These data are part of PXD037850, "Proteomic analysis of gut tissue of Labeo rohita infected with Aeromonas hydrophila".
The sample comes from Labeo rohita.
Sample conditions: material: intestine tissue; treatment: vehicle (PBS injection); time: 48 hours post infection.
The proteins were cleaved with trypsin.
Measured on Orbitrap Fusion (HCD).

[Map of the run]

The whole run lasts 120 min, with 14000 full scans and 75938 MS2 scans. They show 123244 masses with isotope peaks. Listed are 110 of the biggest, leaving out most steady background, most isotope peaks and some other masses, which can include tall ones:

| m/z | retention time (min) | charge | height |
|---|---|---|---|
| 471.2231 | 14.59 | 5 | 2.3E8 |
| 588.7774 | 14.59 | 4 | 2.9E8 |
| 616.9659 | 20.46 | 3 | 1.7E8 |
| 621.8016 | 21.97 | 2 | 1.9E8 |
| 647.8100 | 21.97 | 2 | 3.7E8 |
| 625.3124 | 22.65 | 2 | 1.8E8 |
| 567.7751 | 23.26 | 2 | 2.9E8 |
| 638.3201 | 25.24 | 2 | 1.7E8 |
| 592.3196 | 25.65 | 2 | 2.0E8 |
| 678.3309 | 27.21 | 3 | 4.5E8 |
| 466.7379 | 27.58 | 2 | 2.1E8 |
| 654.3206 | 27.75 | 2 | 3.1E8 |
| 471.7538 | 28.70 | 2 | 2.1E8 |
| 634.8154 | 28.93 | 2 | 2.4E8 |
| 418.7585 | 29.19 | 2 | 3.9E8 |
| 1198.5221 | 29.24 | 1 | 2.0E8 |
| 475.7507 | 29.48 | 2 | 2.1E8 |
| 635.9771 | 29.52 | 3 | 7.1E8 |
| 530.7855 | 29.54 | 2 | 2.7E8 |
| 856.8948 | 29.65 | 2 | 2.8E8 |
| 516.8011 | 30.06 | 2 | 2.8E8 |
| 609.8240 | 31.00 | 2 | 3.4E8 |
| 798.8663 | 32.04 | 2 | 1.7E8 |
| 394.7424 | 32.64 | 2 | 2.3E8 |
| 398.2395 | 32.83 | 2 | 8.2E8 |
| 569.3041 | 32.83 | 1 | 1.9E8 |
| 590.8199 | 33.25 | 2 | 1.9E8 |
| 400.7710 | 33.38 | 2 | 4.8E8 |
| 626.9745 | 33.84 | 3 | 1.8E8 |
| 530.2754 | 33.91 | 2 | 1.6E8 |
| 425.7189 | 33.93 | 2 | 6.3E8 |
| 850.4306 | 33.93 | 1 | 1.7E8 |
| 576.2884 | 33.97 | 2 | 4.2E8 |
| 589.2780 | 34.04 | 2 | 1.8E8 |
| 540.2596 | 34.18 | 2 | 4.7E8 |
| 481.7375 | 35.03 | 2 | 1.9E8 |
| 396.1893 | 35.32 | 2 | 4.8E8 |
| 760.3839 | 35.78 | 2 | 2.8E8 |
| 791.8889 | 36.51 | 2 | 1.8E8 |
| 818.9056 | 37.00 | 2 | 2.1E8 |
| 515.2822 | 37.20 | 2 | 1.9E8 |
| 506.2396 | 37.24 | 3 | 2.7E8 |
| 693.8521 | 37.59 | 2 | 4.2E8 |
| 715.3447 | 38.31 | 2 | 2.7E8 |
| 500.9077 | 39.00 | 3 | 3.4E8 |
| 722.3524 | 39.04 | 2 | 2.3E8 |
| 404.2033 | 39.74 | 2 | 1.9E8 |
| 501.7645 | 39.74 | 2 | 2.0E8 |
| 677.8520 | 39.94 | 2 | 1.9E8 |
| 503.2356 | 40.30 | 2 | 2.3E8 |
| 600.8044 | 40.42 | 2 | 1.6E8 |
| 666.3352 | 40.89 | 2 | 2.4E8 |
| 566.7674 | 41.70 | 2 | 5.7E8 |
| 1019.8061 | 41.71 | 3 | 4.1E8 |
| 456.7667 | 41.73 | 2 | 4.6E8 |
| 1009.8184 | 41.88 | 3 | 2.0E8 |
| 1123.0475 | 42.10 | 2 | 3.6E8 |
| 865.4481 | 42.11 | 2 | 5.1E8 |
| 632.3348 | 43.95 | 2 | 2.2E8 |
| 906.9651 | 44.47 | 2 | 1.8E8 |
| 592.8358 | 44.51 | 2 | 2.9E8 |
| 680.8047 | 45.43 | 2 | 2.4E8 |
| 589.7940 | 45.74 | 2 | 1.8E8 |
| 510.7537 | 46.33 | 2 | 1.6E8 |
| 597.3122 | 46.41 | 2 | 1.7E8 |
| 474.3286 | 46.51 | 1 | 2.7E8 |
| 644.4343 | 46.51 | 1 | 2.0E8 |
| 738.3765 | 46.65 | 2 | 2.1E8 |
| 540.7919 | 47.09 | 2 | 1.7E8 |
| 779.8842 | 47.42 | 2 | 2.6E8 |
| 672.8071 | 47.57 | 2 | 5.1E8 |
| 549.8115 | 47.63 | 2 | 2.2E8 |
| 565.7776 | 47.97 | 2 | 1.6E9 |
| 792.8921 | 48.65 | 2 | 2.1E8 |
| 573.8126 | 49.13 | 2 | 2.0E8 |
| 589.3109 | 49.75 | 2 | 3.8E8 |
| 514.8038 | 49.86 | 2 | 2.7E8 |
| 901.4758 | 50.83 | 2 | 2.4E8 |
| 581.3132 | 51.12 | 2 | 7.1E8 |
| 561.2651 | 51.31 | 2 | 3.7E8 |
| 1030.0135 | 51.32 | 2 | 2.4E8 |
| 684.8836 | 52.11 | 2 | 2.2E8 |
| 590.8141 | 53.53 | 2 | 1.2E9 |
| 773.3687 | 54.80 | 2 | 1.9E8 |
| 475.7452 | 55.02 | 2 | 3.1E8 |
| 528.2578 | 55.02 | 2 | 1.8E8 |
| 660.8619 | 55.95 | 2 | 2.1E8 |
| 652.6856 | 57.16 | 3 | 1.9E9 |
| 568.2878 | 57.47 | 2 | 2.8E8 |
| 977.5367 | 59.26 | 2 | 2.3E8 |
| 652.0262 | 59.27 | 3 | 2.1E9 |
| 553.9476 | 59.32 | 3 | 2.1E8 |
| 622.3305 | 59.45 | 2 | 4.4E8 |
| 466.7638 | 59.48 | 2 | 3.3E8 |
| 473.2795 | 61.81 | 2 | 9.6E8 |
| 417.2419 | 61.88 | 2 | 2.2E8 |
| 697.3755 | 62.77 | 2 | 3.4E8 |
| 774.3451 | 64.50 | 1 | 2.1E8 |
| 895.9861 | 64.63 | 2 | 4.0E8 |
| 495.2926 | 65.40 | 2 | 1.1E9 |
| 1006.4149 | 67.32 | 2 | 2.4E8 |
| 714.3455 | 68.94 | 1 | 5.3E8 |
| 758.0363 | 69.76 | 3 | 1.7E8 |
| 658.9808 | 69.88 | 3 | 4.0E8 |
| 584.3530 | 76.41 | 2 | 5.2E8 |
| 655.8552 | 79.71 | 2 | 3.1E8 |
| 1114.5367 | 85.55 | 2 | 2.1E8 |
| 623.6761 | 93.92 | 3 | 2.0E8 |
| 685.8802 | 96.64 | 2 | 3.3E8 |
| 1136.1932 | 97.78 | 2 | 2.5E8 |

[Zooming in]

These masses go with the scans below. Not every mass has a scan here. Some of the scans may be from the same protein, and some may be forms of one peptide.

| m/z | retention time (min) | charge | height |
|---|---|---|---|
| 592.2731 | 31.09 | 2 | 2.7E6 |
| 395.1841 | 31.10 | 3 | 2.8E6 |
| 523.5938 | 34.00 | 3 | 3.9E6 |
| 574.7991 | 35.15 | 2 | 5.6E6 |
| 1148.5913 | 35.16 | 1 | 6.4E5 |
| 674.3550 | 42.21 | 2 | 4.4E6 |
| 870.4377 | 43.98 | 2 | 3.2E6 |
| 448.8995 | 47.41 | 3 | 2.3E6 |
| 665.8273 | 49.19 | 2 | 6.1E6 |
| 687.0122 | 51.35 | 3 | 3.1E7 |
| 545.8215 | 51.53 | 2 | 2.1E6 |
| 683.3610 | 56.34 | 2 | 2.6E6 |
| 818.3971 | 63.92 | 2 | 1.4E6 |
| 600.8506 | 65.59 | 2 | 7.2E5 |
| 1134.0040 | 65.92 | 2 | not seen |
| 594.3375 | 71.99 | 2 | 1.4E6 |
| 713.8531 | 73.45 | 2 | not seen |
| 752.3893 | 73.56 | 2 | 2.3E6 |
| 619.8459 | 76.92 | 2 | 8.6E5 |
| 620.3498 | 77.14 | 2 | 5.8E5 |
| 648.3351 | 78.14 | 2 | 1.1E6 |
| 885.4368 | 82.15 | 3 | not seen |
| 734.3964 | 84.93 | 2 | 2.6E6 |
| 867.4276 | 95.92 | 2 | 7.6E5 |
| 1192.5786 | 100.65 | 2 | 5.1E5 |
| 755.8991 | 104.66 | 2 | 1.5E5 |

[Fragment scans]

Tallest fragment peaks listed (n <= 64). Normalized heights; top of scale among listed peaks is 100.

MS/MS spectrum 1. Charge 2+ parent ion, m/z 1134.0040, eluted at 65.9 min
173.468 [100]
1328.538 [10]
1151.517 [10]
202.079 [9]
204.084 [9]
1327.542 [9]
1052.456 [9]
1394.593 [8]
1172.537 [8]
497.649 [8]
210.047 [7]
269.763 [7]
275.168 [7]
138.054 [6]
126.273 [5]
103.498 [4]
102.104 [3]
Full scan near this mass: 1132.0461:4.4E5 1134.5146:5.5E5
Peaks accounted for:
202.08 b2
275.17 y2
1052.46 y9
1151.52 y10
Possible identities: {"SNLGEGAEDGSVVSDDMESLQK": 0.60}
Source protein: E3 UFM1-protein ligase 1 (ROHU_009243, A0A498MAA7), if the peptide is right

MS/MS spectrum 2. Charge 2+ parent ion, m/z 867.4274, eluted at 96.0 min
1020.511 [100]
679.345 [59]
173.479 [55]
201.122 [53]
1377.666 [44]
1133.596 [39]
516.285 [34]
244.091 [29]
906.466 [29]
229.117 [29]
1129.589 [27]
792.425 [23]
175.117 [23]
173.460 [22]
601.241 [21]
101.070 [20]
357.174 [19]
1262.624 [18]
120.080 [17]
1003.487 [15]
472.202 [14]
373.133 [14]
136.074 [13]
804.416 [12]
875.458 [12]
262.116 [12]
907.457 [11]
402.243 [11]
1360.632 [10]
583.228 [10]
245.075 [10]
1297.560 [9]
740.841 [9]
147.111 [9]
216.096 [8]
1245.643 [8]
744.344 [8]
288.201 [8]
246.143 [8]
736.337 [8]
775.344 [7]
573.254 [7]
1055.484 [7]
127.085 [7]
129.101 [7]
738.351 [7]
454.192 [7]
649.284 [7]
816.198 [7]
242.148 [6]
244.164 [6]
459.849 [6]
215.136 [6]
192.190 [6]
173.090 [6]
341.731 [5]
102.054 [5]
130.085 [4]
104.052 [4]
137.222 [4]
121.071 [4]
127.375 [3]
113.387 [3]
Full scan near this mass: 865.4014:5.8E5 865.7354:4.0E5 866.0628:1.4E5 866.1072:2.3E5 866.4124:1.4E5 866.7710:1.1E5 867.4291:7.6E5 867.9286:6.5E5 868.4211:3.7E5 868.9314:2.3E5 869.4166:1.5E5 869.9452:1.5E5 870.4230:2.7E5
Peaks accounted for:
101.07 Imm-Q
102.05 Imm-E
136.07 Imm-Y
175.12 y1
201.12 a2
216.10 internal-QD-CO
229.12 b2
242.15 internal-LQ
244.09 internal-QD
245.08 internal-DE
288.20 y2
357.17 b3
373.13 internal-QDE
402.24 y3
454.19 b4-H2O
472.20 b4
516.29 y4
583.23 b5-H2O
601.24 b5
679.35 y5
792.43 y6
906.47 y7
1003.49 y8-NH3
1020.51 y8
1055.48 b9
1133.60 y9
1262.62 y10
1360.63 y11-NH3
1377.67 y11
Possible identities: {"DLQDEINNLYNNIR": 0.99}
Source protein: E3 UFM1-protein ligase 1 (ROHU_009243, A0A498MAA7)

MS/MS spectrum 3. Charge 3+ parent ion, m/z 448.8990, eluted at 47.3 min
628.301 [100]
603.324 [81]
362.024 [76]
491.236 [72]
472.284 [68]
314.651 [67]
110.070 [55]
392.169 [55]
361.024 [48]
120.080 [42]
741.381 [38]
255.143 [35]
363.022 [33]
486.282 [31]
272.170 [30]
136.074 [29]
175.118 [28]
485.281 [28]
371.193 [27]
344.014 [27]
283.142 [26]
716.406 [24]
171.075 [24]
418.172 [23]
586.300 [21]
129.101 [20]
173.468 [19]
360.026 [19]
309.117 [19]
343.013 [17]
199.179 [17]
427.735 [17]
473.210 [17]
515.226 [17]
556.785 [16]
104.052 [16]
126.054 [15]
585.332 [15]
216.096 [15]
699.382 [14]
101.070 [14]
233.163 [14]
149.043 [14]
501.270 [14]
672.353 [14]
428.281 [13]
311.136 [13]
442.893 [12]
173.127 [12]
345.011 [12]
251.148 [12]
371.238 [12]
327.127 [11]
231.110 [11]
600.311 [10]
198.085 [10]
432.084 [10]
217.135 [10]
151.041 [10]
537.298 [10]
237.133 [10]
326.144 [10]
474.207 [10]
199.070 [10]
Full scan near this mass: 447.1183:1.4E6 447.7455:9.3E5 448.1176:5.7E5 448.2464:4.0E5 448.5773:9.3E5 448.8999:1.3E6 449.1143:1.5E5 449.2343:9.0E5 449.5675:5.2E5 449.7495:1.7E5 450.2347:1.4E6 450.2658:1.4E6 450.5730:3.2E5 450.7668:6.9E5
Peaks accounted for:
101.07 a1
110.07 Imm-H
120.08 Imm-F
175.12 y1
198.09 b2-H2O
199.07 b2-NH3
216.10 b2
237.13 internal-HV
251.15 internal-LH
314.65 y5^2
326.14 b3-H2O
327.13 b3-NH3
371.19 y6^2
392.17 y3
442.89 parent-H2O^3
473.21 b4-H2O
474.21 y4-NH3
491.24 y4
501.27 y8^2
556.79 y9-NH3^2
586.30 b5-H2O
628.30 y5
699.38 b6-H2O
741.38 y6
Possible identities: {"QSQFLLHVGC[+57.0215]R": 0.99}
Source protein: Deleted in malignant brain tumors 1-like protein (ROHU_018188, A0A498N6R7)

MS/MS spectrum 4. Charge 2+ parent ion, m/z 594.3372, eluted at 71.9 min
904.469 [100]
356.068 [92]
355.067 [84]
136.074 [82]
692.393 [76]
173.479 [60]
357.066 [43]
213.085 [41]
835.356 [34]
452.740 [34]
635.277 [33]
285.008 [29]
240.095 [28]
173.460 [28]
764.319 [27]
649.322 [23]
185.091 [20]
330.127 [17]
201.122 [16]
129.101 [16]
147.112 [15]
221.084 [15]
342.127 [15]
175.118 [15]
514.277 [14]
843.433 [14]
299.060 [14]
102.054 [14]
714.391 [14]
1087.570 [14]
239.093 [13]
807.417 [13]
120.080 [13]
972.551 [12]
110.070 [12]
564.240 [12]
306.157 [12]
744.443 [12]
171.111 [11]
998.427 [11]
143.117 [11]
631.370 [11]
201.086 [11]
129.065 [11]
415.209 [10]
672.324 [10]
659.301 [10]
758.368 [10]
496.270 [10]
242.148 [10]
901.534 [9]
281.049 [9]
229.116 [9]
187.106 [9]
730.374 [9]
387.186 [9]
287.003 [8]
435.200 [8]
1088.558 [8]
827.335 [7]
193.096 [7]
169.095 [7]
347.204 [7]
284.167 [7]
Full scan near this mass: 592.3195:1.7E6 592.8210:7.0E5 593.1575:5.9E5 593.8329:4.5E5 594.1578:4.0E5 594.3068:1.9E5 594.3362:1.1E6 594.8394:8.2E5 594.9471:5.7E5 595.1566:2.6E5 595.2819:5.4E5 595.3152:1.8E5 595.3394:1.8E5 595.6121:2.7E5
Peaks accounted for:
129.10 y1-H2O
136.07 Imm-Y
143.12 a2
147.11 y1
171.11 b2
452.74 y8^2
496.27 b5
659.30 internal-PDPVSY
692.39 b7
807.42 y7
904.47 y8
Possible identities: {"LGIPDPVSYVK": 0.99}
Source protein: E3 UFM1-protein ligase 1 (ROHU_009243, A0A498MAA7)

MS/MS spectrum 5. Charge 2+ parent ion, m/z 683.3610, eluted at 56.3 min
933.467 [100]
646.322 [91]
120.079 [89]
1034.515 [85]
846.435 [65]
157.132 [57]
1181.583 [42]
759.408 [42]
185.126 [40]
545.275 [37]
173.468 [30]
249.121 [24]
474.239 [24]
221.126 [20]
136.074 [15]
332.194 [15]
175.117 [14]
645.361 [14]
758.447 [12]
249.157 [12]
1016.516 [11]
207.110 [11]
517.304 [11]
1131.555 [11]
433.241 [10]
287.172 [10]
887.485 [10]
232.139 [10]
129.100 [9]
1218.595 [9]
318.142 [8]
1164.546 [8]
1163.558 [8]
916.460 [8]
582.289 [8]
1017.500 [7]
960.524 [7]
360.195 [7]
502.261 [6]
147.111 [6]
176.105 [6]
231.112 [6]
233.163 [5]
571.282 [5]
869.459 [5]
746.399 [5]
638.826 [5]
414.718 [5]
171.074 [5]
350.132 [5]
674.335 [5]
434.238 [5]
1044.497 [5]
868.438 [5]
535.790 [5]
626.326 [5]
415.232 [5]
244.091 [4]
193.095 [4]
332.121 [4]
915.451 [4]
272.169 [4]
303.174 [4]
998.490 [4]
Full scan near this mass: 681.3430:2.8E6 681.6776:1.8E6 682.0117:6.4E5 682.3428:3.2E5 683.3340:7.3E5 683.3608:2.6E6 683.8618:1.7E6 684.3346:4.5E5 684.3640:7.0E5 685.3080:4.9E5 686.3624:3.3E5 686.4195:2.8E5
Peaks accounted for:
120.08 Imm-F
157.13 a2
175.12 y1
185.13 b2
221.13 internal-FT-CO
231.11 internal-FT-H2O
232.14 y2
249.12 internal-FT
332.19 b3
360.20 y3
414.72 y8-H2O^2
415.23 b4-H2O
433.24 b4
474.24 y4
502.26 b5-H2O
545.28 y5
582.29 y11-H2O^2
638.83 y12-H2O^2
646.32 y6
759.41 y7
846.44 y8
915.45 y9-H2O
933.47 y9
1034.52 y10
1164.55 y11-NH3
1181.58 y11
Possible identities: {"ALFTSSLTANQGR": 0.99}
Source protein: Deleted in malignant brain tumors 1-like protein (ROHU_018188, A0A498N6R7)

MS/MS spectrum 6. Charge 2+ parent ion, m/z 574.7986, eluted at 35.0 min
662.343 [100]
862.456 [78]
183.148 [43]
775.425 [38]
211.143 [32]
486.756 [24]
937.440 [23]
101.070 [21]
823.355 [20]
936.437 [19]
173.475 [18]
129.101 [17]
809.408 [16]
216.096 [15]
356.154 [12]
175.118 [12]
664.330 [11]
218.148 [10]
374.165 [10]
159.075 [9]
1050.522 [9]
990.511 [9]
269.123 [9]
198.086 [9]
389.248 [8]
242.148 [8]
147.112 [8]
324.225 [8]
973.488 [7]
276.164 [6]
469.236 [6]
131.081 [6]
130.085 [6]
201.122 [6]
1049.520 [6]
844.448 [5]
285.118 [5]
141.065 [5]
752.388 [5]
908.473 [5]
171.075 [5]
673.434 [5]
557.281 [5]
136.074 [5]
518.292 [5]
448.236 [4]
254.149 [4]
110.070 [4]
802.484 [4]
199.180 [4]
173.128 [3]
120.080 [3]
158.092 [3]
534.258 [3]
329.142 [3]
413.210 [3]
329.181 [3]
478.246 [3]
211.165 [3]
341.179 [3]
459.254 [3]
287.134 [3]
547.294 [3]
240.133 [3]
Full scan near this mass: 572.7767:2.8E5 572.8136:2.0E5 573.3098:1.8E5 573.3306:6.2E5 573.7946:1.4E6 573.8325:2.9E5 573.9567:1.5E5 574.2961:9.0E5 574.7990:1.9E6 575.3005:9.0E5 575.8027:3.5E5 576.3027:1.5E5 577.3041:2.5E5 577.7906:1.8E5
Peaks accounted for:
101.07 Imm-Q
131.08 a2
141.07 b2-H2O
158.09 y1-NH3
159.08 b2
173.13 internal-SL-CO
175.12 y1
198.09 internal-SQ-H2O
201.12 internal-SL
216.10 internal-SQ
269.12 b3-H2O
276.16 y2
287.13 b3
329.18 internal-QSL
356.15 b4-H2O
374.17 b4
389.25 y3
469.24 b5-H2O
486.76 y9-H2O^2
518.29 y4
662.34 y6
775.43 y7
844.45 y8-H2O
862.46 y8
973.49 y9-NH3
990.51 y9
Possible identities: {"ASQSLSGEITR": 0.99}
Source protein: Deleted in malignant brain tumors 1-like protein (ROHU_018188, A0A498N6R7)

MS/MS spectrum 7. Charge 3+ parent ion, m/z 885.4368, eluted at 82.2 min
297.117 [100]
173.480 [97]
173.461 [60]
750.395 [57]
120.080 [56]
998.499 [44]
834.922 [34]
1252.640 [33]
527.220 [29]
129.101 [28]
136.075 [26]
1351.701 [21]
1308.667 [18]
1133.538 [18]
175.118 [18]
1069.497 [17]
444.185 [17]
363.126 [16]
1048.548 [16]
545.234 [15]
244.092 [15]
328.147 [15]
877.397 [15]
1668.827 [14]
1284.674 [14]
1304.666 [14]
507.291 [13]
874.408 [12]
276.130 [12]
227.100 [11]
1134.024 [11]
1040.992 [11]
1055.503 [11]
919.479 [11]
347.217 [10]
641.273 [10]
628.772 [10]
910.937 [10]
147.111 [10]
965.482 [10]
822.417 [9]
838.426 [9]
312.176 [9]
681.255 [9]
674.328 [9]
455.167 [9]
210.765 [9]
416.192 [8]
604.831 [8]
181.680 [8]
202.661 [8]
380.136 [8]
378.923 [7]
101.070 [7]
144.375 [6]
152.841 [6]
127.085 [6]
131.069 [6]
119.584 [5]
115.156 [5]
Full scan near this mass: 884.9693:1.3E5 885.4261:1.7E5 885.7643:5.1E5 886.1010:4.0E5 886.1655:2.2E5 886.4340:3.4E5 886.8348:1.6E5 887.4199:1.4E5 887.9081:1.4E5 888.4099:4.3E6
Peaks accounted for:
101.07 Imm-Q
120.08 Imm-F
136.08 Imm-Y
175.12 y1
227.10 internal-PE
276.13 internal-QF
297.12 b3
312.18 y2
328.15 internal-PET
416.19 a4
444.19 b4
527.22 b5-H2O
545.23 b5
750.40 y6
834.92 y15^2
998.50 y18^2
1048.55 y9
1252.64 y11
1351.70 y12
Possible identities: {"[-17.0265]-QGQFTNPETPGYVGFANLPNQVHR": 0.90}
Source protein: Septin (H4Q32_004003, A0ABQ8MXE3)

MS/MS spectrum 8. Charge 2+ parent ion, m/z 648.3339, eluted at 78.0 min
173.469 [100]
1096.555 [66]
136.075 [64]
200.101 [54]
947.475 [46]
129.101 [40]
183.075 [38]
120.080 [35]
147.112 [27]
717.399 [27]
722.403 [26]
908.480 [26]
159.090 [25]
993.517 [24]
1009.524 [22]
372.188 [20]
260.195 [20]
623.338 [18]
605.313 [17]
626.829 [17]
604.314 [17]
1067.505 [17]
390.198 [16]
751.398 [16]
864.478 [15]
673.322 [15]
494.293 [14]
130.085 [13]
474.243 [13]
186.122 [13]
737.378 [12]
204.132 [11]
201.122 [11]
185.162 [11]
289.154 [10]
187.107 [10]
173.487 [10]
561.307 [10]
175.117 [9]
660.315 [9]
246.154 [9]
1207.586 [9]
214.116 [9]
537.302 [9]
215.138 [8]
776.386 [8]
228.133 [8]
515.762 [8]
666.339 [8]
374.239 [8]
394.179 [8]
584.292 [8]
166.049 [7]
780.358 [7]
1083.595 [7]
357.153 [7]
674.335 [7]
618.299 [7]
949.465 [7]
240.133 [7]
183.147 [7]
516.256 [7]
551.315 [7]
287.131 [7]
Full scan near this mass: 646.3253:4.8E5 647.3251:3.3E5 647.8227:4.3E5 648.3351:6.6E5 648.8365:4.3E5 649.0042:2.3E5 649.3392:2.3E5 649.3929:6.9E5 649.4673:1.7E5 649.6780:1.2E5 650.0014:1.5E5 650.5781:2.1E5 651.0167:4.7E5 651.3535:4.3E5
Peaks accounted for:
120.08 Imm-F
129.10 y1-H2O
130.09 y1-NH3
147.11 y1
159.09 Imm-W
183.08 b2-NH3
200.10 b2
260.20 y2
287.13 b3
494.29 y4
623.34 y5
673.32 b6
722.40 y6
908.48 y7
1009.52 y8
1096.56 y9
1207.59 y10-NH3
Possible identities: {"AQSTWVESFLK": 0.99}
Source protein: E3 UFM1-protein ligase 1 (ROHU_009243, A0A498MAA7)

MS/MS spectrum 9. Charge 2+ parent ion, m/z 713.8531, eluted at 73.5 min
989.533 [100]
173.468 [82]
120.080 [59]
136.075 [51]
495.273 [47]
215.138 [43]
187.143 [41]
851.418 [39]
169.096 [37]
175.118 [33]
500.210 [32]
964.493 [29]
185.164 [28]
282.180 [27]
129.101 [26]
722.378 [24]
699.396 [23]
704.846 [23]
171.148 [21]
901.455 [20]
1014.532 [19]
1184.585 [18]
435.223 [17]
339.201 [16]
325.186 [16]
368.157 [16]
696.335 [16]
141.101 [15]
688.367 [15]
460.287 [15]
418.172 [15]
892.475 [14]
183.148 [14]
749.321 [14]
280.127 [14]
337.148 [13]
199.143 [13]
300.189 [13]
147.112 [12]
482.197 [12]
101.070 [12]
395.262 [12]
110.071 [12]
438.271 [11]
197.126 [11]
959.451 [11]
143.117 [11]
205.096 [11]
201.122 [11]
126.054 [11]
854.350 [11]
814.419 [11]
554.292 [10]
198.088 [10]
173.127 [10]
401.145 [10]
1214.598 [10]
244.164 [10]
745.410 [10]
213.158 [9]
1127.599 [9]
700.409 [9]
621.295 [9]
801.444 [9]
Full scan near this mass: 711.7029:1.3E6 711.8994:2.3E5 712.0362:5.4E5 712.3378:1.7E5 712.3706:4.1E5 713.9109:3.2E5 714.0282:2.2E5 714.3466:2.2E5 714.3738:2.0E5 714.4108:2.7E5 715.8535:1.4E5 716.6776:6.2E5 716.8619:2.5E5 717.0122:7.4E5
Peaks accounted for:
101.07 a1
120.08 Imm-F
136.08 Imm-Y
175.12 y1
460.29 y4
704.85 parent-H2O^2
722.38 y6
851.42 y7
1184.59 y10
Possible identities: {"QNGYLEFDALTR": 0.99}
Source protein: E3 UFM1-protein ligase 1 (ROHU_009243, A0A498MAA7)

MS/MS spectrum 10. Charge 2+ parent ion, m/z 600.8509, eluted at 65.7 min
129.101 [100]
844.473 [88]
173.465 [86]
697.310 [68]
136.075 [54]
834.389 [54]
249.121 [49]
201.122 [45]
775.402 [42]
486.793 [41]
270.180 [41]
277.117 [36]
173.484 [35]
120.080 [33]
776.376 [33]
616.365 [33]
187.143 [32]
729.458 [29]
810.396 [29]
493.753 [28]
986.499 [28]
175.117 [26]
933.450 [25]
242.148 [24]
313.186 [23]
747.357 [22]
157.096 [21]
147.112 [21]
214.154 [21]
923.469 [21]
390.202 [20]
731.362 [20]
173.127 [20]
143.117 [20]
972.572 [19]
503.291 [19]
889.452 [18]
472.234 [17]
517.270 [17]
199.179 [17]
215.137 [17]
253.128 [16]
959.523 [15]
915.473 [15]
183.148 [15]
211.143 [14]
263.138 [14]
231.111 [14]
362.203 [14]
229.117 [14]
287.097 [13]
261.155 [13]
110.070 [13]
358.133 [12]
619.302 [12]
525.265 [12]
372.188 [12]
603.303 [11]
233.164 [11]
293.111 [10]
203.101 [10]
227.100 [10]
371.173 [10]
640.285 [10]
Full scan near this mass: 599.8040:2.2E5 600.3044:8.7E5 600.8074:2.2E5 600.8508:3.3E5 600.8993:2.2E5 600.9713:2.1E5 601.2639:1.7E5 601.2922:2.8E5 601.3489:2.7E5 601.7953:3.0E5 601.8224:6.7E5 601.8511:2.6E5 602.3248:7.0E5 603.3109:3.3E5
Peaks accounted for:
175.12 y1
201.12 a2
229.12 b2
390.20 y3
472.23 b4
486.79 y8^2
503.29 y4
616.37 y5
729.46 y6
844.47 y7
972.57 y8
Possible identities: {"DIKDIILSQR": 0.99}
Source protein: E3 UFM1-protein ligase 1 (ROHU_009243, A0A498MAA7)
Probable second peptide in the scan: EFLIGDYTNK, 2+, precursor 600.30. Ions: y1 147.11, y2 261.16, b2 277.12, y3 362.20, y4 525.27, y5 640.29, y6 697.31, y7 810.40

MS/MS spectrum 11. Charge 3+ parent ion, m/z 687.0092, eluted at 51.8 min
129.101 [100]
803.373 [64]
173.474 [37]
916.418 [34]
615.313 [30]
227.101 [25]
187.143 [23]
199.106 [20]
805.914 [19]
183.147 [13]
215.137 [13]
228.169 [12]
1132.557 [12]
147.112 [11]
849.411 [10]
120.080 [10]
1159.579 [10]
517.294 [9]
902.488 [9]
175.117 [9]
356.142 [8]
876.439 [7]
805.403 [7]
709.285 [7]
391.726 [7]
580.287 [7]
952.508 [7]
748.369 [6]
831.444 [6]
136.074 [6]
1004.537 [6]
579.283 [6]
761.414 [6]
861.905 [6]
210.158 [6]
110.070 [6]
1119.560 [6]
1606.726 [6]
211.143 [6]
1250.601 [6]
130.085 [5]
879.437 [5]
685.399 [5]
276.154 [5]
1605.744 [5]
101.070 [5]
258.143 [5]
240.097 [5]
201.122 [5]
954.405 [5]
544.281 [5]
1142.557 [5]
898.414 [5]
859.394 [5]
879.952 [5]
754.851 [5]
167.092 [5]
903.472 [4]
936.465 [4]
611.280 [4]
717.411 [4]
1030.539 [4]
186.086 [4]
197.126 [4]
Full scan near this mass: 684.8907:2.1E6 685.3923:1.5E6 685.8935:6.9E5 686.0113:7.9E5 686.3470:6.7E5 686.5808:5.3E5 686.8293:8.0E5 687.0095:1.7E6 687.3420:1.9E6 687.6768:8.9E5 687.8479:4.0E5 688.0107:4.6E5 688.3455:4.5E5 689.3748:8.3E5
Peaks accounted for:
101.07 Imm-Q
129.10 y1-H2O
130.09 y1-NH3
147.11 y1
210.16 b2-H2O
211.14 b2-NH3
228.17 b2
258.14 y2-H2O
276.15 y2
356.14 internal-EPE
517.29 y4
611.28 y15^3
754.85 y12^2
761.41 y6
803.37 y13^2
876.44 y7
916.42 y15^2
1004.54 y8
1119.56 y9
1250.60 y10
1605.74 y13
Possible identities: {"KVPEPEEMDKDMILQEK": 0.99}
Source protein: Septin (H4Q32_004003, A0ABQ8MXE3)

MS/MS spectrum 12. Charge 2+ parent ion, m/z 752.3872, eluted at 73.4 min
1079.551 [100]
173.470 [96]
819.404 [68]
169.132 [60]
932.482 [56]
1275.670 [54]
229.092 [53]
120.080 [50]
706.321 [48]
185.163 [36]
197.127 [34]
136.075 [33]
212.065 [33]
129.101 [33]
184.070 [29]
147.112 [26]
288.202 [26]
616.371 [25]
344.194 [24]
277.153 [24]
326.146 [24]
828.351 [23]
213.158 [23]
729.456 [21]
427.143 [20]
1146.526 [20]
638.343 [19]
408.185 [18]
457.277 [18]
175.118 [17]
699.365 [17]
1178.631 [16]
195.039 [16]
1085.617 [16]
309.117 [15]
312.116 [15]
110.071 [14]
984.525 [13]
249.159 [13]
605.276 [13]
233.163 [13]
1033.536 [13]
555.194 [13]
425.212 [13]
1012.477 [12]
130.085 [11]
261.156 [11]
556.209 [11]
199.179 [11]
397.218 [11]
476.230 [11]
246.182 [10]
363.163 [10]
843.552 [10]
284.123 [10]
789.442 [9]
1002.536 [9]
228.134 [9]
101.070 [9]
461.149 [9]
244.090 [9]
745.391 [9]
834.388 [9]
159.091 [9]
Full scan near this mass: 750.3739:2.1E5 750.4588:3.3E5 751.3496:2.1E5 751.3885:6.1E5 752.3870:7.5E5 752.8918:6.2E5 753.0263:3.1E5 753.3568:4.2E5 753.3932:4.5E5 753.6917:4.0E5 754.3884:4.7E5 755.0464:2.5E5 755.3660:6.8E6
Peaks accounted for:
120.08 Imm-F
129.10 y1-H2O
130.09 y1-NH3
147.11 y1
169.13 internal-PV-CO
197.13 internal-PV
212.07 b2-NH3
229.09 b2
233.16 internal-FL-CO
246.18 y2
261.16 internal-FL
309.12 b3-NH3
326.15 b3
344.19 internal-PVF
397.22 a4
408.19 b4-NH3
425.21 b4
457.28 internal-PVFL
461.15 internal-TEDD
476.23 y4
605.28 y5
638.34 y11^2
706.32 y6
819.40 y7
932.48 y8
1079.55 y9
1178.63 y10
1275.67 y11
Possible identities: {"NNPVFLITEDDVK": 0.99}
Source protein: E3 UFM1-protein ligase 1 (ROHU_009243, A0A498MAA7)

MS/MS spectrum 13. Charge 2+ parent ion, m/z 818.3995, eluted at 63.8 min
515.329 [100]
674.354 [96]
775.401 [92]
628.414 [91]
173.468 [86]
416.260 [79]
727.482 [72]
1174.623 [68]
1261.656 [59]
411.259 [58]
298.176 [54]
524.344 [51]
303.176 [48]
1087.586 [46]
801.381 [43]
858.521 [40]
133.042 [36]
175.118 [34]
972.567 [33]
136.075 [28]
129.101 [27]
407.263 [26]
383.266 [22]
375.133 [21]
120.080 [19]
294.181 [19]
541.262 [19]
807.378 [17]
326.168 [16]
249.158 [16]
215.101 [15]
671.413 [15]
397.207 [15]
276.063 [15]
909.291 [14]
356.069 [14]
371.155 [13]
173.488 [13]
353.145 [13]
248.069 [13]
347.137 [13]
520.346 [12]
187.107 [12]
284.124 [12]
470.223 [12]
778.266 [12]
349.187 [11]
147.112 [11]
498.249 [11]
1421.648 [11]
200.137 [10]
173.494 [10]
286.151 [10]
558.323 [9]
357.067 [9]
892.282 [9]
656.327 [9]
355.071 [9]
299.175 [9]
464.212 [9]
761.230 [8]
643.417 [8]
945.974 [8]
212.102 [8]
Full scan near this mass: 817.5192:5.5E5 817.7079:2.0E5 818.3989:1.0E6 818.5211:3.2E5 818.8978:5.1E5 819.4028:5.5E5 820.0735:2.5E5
Peaks accounted for:
133.04 Imm-C(cam)
175.12 y1
187.11 a2
215.10 b2
248.07 internal-C[+57.0215]S
276.06 internal-DC[+57.0215]
286.15 y2-NH3
303.18 y2
347.14 a3
375.13 b3
416.26 y3
515.33 y4
628.41 y5
727.48 y6
778.27 b7
858.52 y7
892.28 b8-NH3
972.57 y8
1087.59 y9
1174.62 y10
1261.66 y11
Possible identities: {"VDC[+57.0215]SSDNMVIVIQR": 0.99}
Source protein: Deleted in malignant brain tumors 1-like protein (ROHU_018188, A0A498N6R7)

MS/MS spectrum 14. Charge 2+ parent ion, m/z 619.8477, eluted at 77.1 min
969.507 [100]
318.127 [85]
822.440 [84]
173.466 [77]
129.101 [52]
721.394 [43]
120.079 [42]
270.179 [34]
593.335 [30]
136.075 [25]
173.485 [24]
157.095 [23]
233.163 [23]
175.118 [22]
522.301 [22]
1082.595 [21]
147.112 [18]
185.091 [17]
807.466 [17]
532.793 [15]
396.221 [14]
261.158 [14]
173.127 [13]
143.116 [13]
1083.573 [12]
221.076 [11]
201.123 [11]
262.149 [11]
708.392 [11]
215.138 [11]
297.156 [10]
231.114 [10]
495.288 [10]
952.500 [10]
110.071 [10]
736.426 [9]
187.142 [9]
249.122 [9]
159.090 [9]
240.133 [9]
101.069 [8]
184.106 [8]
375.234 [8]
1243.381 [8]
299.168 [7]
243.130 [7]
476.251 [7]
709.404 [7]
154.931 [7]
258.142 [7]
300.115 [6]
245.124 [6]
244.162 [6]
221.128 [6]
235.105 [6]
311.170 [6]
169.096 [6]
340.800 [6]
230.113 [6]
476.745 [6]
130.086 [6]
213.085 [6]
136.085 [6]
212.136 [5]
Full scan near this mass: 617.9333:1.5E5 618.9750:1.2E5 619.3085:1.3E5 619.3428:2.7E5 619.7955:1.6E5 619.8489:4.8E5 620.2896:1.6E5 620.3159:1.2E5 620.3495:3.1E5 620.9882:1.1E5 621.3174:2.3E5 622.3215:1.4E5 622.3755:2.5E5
Peaks accounted for:
101.07 Imm-Q
120.08 Imm-F
129.10 a2
157.10 b2
173.13 internal-LS-CO
175.12 y1
201.12 internal-LS
221.13 internal-FT-CO
230.11 internal-TQ
233.16 internal-IF-CO
245.12 y2-NH3
249.12 internal-FT
261.16 internal-IF
262.15 y2
270.18 b3
375.23 y3
476.25 y8-H2O^2
476.75 y8-NH3^2
522.30 y4
532.79 y9-H2O^2
593.34 y5
721.39 y6
822.44 y7
969.51 y8
1082.60 y9
Possible identities: {"GVIFTQAFLSR": 0.99}
Source protein: E3 UFM1-protein ligase 1 (ROHU_009243, A0A498MAA7)
Probable second peptide in the scan: VPQAVLQALPSD, 2+, precursor 619.34. Ions: y2 221.08, y3 318.13, b4 396.22, b5 495.29, b7 736.43, b8 807.47

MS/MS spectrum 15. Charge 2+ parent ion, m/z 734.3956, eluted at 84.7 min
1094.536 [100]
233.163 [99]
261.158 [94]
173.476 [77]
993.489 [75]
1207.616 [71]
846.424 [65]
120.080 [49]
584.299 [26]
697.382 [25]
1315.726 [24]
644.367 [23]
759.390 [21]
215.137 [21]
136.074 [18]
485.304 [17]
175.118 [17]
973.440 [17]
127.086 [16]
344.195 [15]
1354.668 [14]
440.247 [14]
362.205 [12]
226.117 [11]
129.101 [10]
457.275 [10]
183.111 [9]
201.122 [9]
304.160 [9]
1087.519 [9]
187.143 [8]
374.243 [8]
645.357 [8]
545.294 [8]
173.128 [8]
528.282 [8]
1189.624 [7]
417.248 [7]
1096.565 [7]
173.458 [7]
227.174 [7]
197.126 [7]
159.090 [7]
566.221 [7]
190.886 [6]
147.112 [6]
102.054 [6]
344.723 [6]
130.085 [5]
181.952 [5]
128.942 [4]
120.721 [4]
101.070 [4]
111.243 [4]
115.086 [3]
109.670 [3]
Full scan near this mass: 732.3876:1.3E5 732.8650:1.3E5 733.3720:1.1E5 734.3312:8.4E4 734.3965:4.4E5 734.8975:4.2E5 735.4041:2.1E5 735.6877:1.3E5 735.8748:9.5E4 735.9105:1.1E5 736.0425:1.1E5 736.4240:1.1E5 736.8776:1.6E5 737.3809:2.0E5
Peaks accounted for:
101.07 Imm-Q
102.05 Imm-E
120.08 Imm-F
175.12 y1
187.14 internal-LT-CO
197.13 internal-LT-H2O
215.14 internal-LT
233.16 a2
261.16 b2
304.16 y2
344.20 internal-FLT-H2O
362.21 internal-FLT
374.24 b3
417.25 y3
457.28 b4-H2O
528.28 y4-NH3
545.29 y4
644.37 y5
759.39 y6
846.42 y7
993.49 y8
1094.54 y9
1189.62 y10-H2O
1207.62 y10
1354.67 y11
Possible identities: {"IFLTFSDVQLER": 0.99}
Source protein: Deleted in malignant brain tumors 1-like protein (ROHU_018188, A0A498N6R7)

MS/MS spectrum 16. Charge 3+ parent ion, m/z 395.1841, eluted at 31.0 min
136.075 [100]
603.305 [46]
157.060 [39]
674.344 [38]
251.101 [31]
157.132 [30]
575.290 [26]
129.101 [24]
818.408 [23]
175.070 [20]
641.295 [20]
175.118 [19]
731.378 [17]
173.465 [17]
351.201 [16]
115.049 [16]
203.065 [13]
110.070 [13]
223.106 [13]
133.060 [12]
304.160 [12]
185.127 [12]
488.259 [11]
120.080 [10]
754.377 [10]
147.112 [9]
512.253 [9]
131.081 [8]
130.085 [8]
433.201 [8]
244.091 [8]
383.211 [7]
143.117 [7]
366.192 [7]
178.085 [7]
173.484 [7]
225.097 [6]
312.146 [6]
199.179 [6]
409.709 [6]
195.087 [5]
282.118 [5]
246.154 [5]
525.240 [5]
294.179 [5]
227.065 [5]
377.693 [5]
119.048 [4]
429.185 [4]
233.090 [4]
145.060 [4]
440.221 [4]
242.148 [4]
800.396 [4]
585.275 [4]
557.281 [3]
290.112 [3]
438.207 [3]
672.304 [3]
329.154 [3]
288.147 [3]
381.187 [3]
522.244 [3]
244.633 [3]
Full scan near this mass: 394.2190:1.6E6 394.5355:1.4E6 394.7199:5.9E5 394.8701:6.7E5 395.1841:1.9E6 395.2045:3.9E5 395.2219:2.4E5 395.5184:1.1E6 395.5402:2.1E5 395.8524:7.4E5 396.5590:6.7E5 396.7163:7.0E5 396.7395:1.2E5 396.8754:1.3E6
Peaks accounted for:
110.07 Imm-H
120.08 Imm-F
129.10 y1-H2O
130.09 y1-NH3
136.08 Imm-Y
147.11 y1
175.07 a2
203.07 b2
244.63 y4^2
282.12 internal-SHG
288.15 y5^2
294.18 y2
351.20 y3
366.19 y7^2
381.19 internal-GVSH
409.71 y8^2
429.19 internal-SHGF
488.26 y4
557.28 y5-H2O
575.29 y5
731.38 y7
800.40 y8-H2O
818.41 y8
Possible identities: {"SDYSGVSHGFK": 0.99}
Source protein: Deleted in malignant brain tumors 1-like protein (ROHU_018188, A0A498N6R7)
Probable second peptide in the scan: DQALIEEHAR, 3+, precursor 394.54. Ions: y1 175.12, b2 244.09, y2 246.15, y3 383.21, y4 512.25, y5 641.30, y6 754.38

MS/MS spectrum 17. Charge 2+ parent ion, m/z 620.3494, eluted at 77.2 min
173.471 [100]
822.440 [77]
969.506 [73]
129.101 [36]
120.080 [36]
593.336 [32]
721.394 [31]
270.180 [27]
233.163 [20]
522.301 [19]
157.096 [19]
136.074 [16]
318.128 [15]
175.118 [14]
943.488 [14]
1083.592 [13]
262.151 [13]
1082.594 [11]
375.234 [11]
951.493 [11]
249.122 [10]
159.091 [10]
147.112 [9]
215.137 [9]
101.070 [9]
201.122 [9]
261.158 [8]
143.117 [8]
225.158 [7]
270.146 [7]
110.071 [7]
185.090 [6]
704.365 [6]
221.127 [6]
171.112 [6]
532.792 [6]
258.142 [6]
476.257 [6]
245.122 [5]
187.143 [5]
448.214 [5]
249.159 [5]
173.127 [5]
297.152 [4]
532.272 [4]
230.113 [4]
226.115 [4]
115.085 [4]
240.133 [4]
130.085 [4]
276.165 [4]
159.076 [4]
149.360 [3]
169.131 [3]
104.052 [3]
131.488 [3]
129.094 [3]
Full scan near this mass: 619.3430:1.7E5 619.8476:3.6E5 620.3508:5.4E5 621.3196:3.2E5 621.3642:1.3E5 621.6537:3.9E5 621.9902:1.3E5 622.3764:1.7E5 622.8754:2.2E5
Peaks accounted for:
101.07 Imm-Q
120.08 Imm-F
129.10 a2
157.10 b2
173.13 internal-LS-CO
175.12 y1
201.12 internal-LS
221.13 internal-FT-CO
230.11 internal-TQ
233.16 internal-IF-CO
245.12 y2-NH3
249.12 internal-FT
261.16 internal-IF
262.15 y2
270.18 b3
375.23 y3
448.21 internal-FTQA
476.26 y8-H2O^2
522.30 y4
532.79 y9-H2O^2
593.34 y5
704.37 y6-NH3
721.39 y6
822.44 y7
951.49 y8-H2O
969.51 y8
1082.59 y9
1083.59 y9 iso1
Possible identities: {"GVIFTQAFLSR with an M+1 precursor": 0.99}
Source protein: E3 UFM1-protein ligase 1 (ROHU_009243, A0A498MAA7)

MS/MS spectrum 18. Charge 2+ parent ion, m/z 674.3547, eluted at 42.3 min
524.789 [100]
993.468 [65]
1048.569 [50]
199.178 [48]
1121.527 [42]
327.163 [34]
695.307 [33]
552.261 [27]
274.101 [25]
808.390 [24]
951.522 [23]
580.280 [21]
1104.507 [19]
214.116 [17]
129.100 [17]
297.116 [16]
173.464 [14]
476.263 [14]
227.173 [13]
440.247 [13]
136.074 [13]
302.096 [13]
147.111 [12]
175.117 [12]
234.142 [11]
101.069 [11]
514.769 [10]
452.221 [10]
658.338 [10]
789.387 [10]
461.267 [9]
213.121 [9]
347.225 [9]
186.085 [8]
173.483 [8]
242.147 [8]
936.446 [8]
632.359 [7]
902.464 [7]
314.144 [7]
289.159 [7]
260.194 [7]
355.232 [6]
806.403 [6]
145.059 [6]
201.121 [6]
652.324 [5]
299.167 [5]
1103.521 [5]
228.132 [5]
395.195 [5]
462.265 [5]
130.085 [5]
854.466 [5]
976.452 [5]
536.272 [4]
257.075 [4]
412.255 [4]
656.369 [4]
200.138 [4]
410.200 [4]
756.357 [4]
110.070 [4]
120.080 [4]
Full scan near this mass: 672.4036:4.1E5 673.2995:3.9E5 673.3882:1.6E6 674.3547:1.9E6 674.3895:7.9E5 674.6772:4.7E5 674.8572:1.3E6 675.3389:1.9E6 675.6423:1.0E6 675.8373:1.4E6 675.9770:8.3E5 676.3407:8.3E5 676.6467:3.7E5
Peaks accounted for:
101.07 Imm-Q
136.07 Imm-Y
175.12 y1
199.18 a2
227.17 b2
289.16 y2
299.17 internal-IQG
314.14 internal-QGQ
355.23 b3
412.26 b4
452.22 y3
552.26 y9-H2O^2
580.28 y4
695.31 y5
808.39 y6
936.45 y7
993.47 y8
1103.52 y9-H2O
1104.51 y9-NH3
1121.53 y9
Possible identities: {"IIQGQIDQYNR": 0.99}
Source protein: E3 UFM1-protein ligase 1 (ROHU_009243, A0A498MAA7)

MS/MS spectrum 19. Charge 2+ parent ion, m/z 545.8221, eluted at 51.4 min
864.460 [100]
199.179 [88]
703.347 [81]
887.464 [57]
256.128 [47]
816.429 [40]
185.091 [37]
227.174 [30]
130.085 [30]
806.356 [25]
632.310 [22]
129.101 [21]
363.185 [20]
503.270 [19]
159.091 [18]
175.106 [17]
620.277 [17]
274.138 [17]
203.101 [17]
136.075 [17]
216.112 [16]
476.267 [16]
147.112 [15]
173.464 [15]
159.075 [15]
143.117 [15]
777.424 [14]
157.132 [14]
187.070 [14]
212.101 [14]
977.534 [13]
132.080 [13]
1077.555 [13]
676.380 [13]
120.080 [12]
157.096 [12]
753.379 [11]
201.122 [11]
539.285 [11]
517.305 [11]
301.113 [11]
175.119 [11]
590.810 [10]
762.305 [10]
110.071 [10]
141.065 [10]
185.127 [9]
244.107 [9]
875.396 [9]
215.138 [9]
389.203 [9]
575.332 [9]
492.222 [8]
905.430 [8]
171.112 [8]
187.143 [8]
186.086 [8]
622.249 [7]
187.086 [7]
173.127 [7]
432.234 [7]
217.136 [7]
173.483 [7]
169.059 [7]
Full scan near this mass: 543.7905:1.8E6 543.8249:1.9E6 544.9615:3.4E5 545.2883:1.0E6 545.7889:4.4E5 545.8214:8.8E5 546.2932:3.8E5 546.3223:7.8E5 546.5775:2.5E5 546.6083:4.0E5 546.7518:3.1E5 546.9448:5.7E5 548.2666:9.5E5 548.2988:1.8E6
Peaks accounted for:
129.10 y1-H2O
130.09 y1-NH3
147.11 y1
199.18 a2
227.17 b2
363.19 y3
476.27 y4
575.33 y5
676.38 y6
777.42 y7
864.46 y8
977.53 y9
Possible identities: {"LLSTTVLSEK": 0.99}
Source protein: E3 UFM1-protein ligase 1 (ROHU_009243, A0A498MAA7)

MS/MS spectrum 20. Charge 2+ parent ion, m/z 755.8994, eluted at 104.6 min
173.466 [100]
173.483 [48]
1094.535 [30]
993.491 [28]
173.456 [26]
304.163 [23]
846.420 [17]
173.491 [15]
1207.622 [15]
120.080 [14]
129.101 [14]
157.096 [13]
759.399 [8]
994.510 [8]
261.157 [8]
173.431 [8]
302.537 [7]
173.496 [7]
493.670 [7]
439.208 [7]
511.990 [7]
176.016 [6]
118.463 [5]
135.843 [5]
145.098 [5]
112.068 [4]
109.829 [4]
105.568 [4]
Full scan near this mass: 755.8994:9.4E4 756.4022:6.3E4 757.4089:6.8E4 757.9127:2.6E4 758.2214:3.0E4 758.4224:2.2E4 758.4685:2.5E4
Against scan 15, this peptide measures about 43.01 Da heavier. The peaks in common include scan 15's y6, y7 and y8. Moved by the same mass: that scan's b2 to 304.16.
Peaks accounted for:
120.08 Imm-F
129.10 a1
157.10 b1
304.16 b2
759.40 y6
846.42 y7
993.49 y8
1094.54 b9
1207.62 b10
Possible identities: {"[+43.0058]-IFLTFSDVQLER": 0.85}
Source protein: Deleted in malignant brain tumors 1-like protein (ROHU_018188, A0A498N6R7)

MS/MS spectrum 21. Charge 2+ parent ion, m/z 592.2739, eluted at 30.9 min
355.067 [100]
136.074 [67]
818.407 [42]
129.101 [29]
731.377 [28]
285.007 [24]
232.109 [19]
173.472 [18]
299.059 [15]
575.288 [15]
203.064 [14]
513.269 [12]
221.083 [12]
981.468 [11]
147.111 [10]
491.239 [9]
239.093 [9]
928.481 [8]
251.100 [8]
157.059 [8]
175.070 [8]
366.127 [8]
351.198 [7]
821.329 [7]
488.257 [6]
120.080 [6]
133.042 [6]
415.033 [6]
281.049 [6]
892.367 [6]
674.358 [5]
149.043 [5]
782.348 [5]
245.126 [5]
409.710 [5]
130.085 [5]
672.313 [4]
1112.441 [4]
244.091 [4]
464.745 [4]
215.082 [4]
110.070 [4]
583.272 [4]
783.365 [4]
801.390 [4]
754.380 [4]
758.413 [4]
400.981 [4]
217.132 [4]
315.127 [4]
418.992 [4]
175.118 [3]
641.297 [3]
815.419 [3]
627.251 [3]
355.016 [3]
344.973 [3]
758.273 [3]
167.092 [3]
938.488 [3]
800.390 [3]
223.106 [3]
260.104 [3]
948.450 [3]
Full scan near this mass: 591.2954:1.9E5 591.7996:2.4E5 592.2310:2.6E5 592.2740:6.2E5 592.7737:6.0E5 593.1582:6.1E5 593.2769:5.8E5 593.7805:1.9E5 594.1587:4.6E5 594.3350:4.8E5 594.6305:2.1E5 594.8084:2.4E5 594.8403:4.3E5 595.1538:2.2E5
The same neutral mass as scan 16, in a different charge state and at about the same time. The peaks in common include scan 16's b2, y1, y3, y4, y5, y7, y8 and y8^2.
Peaks accounted for:
110.07 Imm-H
120.08 Imm-F
129.10 y1-H2O
130.09 y1-NH3
136.07 Imm-Y
147.11 y1
175.07 a2
203.06 b2
351.20 y3
366.13 b3
409.71 y8^2
488.26 y4
491.24 y9^2
575.29 y5
674.36 y6
731.38 y7
800.39 y8-H2O
818.41 y8
981.47 y9
Possible identities: {"SDYSGVSHGFK": 0.99}
Source protein: Deleted in malignant brain tumors 1-like protein (ROHU_018188, A0A498N6R7)

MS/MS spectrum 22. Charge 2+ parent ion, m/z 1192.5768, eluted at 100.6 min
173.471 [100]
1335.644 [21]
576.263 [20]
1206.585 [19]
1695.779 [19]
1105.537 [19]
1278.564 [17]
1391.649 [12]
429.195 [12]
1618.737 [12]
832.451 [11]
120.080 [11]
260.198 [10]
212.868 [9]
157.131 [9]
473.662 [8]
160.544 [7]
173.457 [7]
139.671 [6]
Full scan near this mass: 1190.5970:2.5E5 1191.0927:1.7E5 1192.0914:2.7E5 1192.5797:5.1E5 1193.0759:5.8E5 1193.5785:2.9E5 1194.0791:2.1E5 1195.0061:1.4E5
Peaks accounted for:
120.08 Imm-F
157.13 a2
260.20 y2
429.20 b4
576.26 b5
832.45 y7
1105.54 y10
1206.59 y11
1335.64 y12
1695.78 y15
Possible identities: {"AIEDFLSC[+57.0215]LETSADEC[+57.0215]GLLLK": 0.90}
Source protein: E3 UFM1-protein ligase 1 (ROHU_009243, A0A498MAA7)

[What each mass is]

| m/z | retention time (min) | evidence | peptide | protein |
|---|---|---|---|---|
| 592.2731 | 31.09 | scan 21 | SDYSGVSHGFK | Deleted in malignant brain tumors 1-like protein (A0A498N6R7) |
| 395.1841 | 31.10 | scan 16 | SDYSGVSHGFK | Deleted in malignant brain tumors 1-like protein (A0A498N6R7) |
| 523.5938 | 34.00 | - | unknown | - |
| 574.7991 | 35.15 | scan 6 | ASQSLSGEITR | Deleted in malignant brain tumors 1-like protein (A0A498N6R7) |
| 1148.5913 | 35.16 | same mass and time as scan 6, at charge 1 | ASQSLSGEITR | Deleted in malignant brain tumors 1-like protein (A0A498N6R7) |
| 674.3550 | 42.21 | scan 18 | IIQGQIDQYNR | E3 UFM1-protein ligase 1 (A0A498MAA7) |
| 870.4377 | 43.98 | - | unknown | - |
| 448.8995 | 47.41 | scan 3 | QSQFLLHVGC[+57.0215]R | Deleted in malignant brain tumors 1-like protein (A0A498N6R7) |
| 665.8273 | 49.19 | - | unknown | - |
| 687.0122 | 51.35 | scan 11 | KVPEPEEMDKDMILQEK | Septin (A0ABQ8MXE3) |
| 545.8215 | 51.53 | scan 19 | LLSTTVLSEK | E3 UFM1-protein ligase 1 (A0A498MAA7) |
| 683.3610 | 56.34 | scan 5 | ALFTSSLTANQGR | Deleted in malignant brain tumors 1-like protein (A0A498N6R7) |
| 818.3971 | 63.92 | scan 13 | VDC[+57.0215]SSDNMVIVIQR | Deleted in malignant brain tumors 1-like protein (A0A498N6R7) |
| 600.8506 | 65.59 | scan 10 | DIKDIILSQR | E3 UFM1-protein ligase 1 (A0A498MAA7) |
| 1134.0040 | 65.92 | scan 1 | SNLGEGAEDGSVVSDDMESLQK (uncertain) | E3 UFM1-protein ligase 1 (A0A498MAA7), if the peptide is right |
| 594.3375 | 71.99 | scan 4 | LGIPDPVSYVK | E3 UFM1-protein ligase 1 (A0A498MAA7) |
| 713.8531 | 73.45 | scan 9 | QNGYLEFDALTR | E3 UFM1-protein ligase 1 (A0A498MAA7) |
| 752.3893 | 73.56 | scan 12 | NNPVFLITEDDVK | E3 UFM1-protein ligase 1 (A0A498MAA7) |
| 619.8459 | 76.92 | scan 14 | GVIFTQAFLSR | E3 UFM1-protein ligase 1 (A0A498MAA7) |
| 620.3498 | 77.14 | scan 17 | GVIFTQAFLSR with an M+1 precursor | E3 UFM1-protein ligase 1 (A0A498MAA7) |
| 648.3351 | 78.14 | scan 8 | AQSTWVESFLK | E3 UFM1-protein ligase 1 (A0A498MAA7) |
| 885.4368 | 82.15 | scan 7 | [-17.0265]-QGQFTNPETPGYVGFANLPNQVHR | Septin (A0ABQ8MXE3) |
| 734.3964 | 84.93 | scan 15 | IFLTFSDVQLER | Deleted in malignant brain tumors 1-like protein (A0A498N6R7) |
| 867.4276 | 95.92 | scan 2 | DLQDEINNLYNNIR | E3 UFM1-protein ligase 1 (A0A498MAA7) |
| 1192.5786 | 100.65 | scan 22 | AIEDFLSC[+57.0215]LETSADEC[+57.0215]GLLLK | E3 UFM1-protein ligase 1 (A0A498MAA7) |
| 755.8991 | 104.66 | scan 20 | [+43.0058]-IFLTFSDVQLER | Deleted in malignant brain tumors 1-like protein (A0A498N6R7) |

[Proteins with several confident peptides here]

- Scans 2, 4, 8, 9, 10, 12, 14, 17, 18, 19 and 22: 10 peptides of E3 UFM1-protein ligase 1 (ROHU_009243, A0A498MAA7). These scans cover residues 164-185, 252-285, 357-366, 389-401, 540-553, 634-654 and 779-788 of its 794 residues. Scan 1 may belong here too.
- Scans 3, 5, 6, 13, 15, 16, 20 and 21: 6 peptides of Deleted in malignant brain tumors 1-like protein (ROHU_018188, A0A498N6R7). These scans cover residues 386-397, 443-480 and 537-558 of its 750 residues.
- Scans 7 and 11: 2 peptides of Septin (H4Q32_004003, A0ABQ8MXE3). These scans cover residues 27-50 and 394-410 of its 441 residues.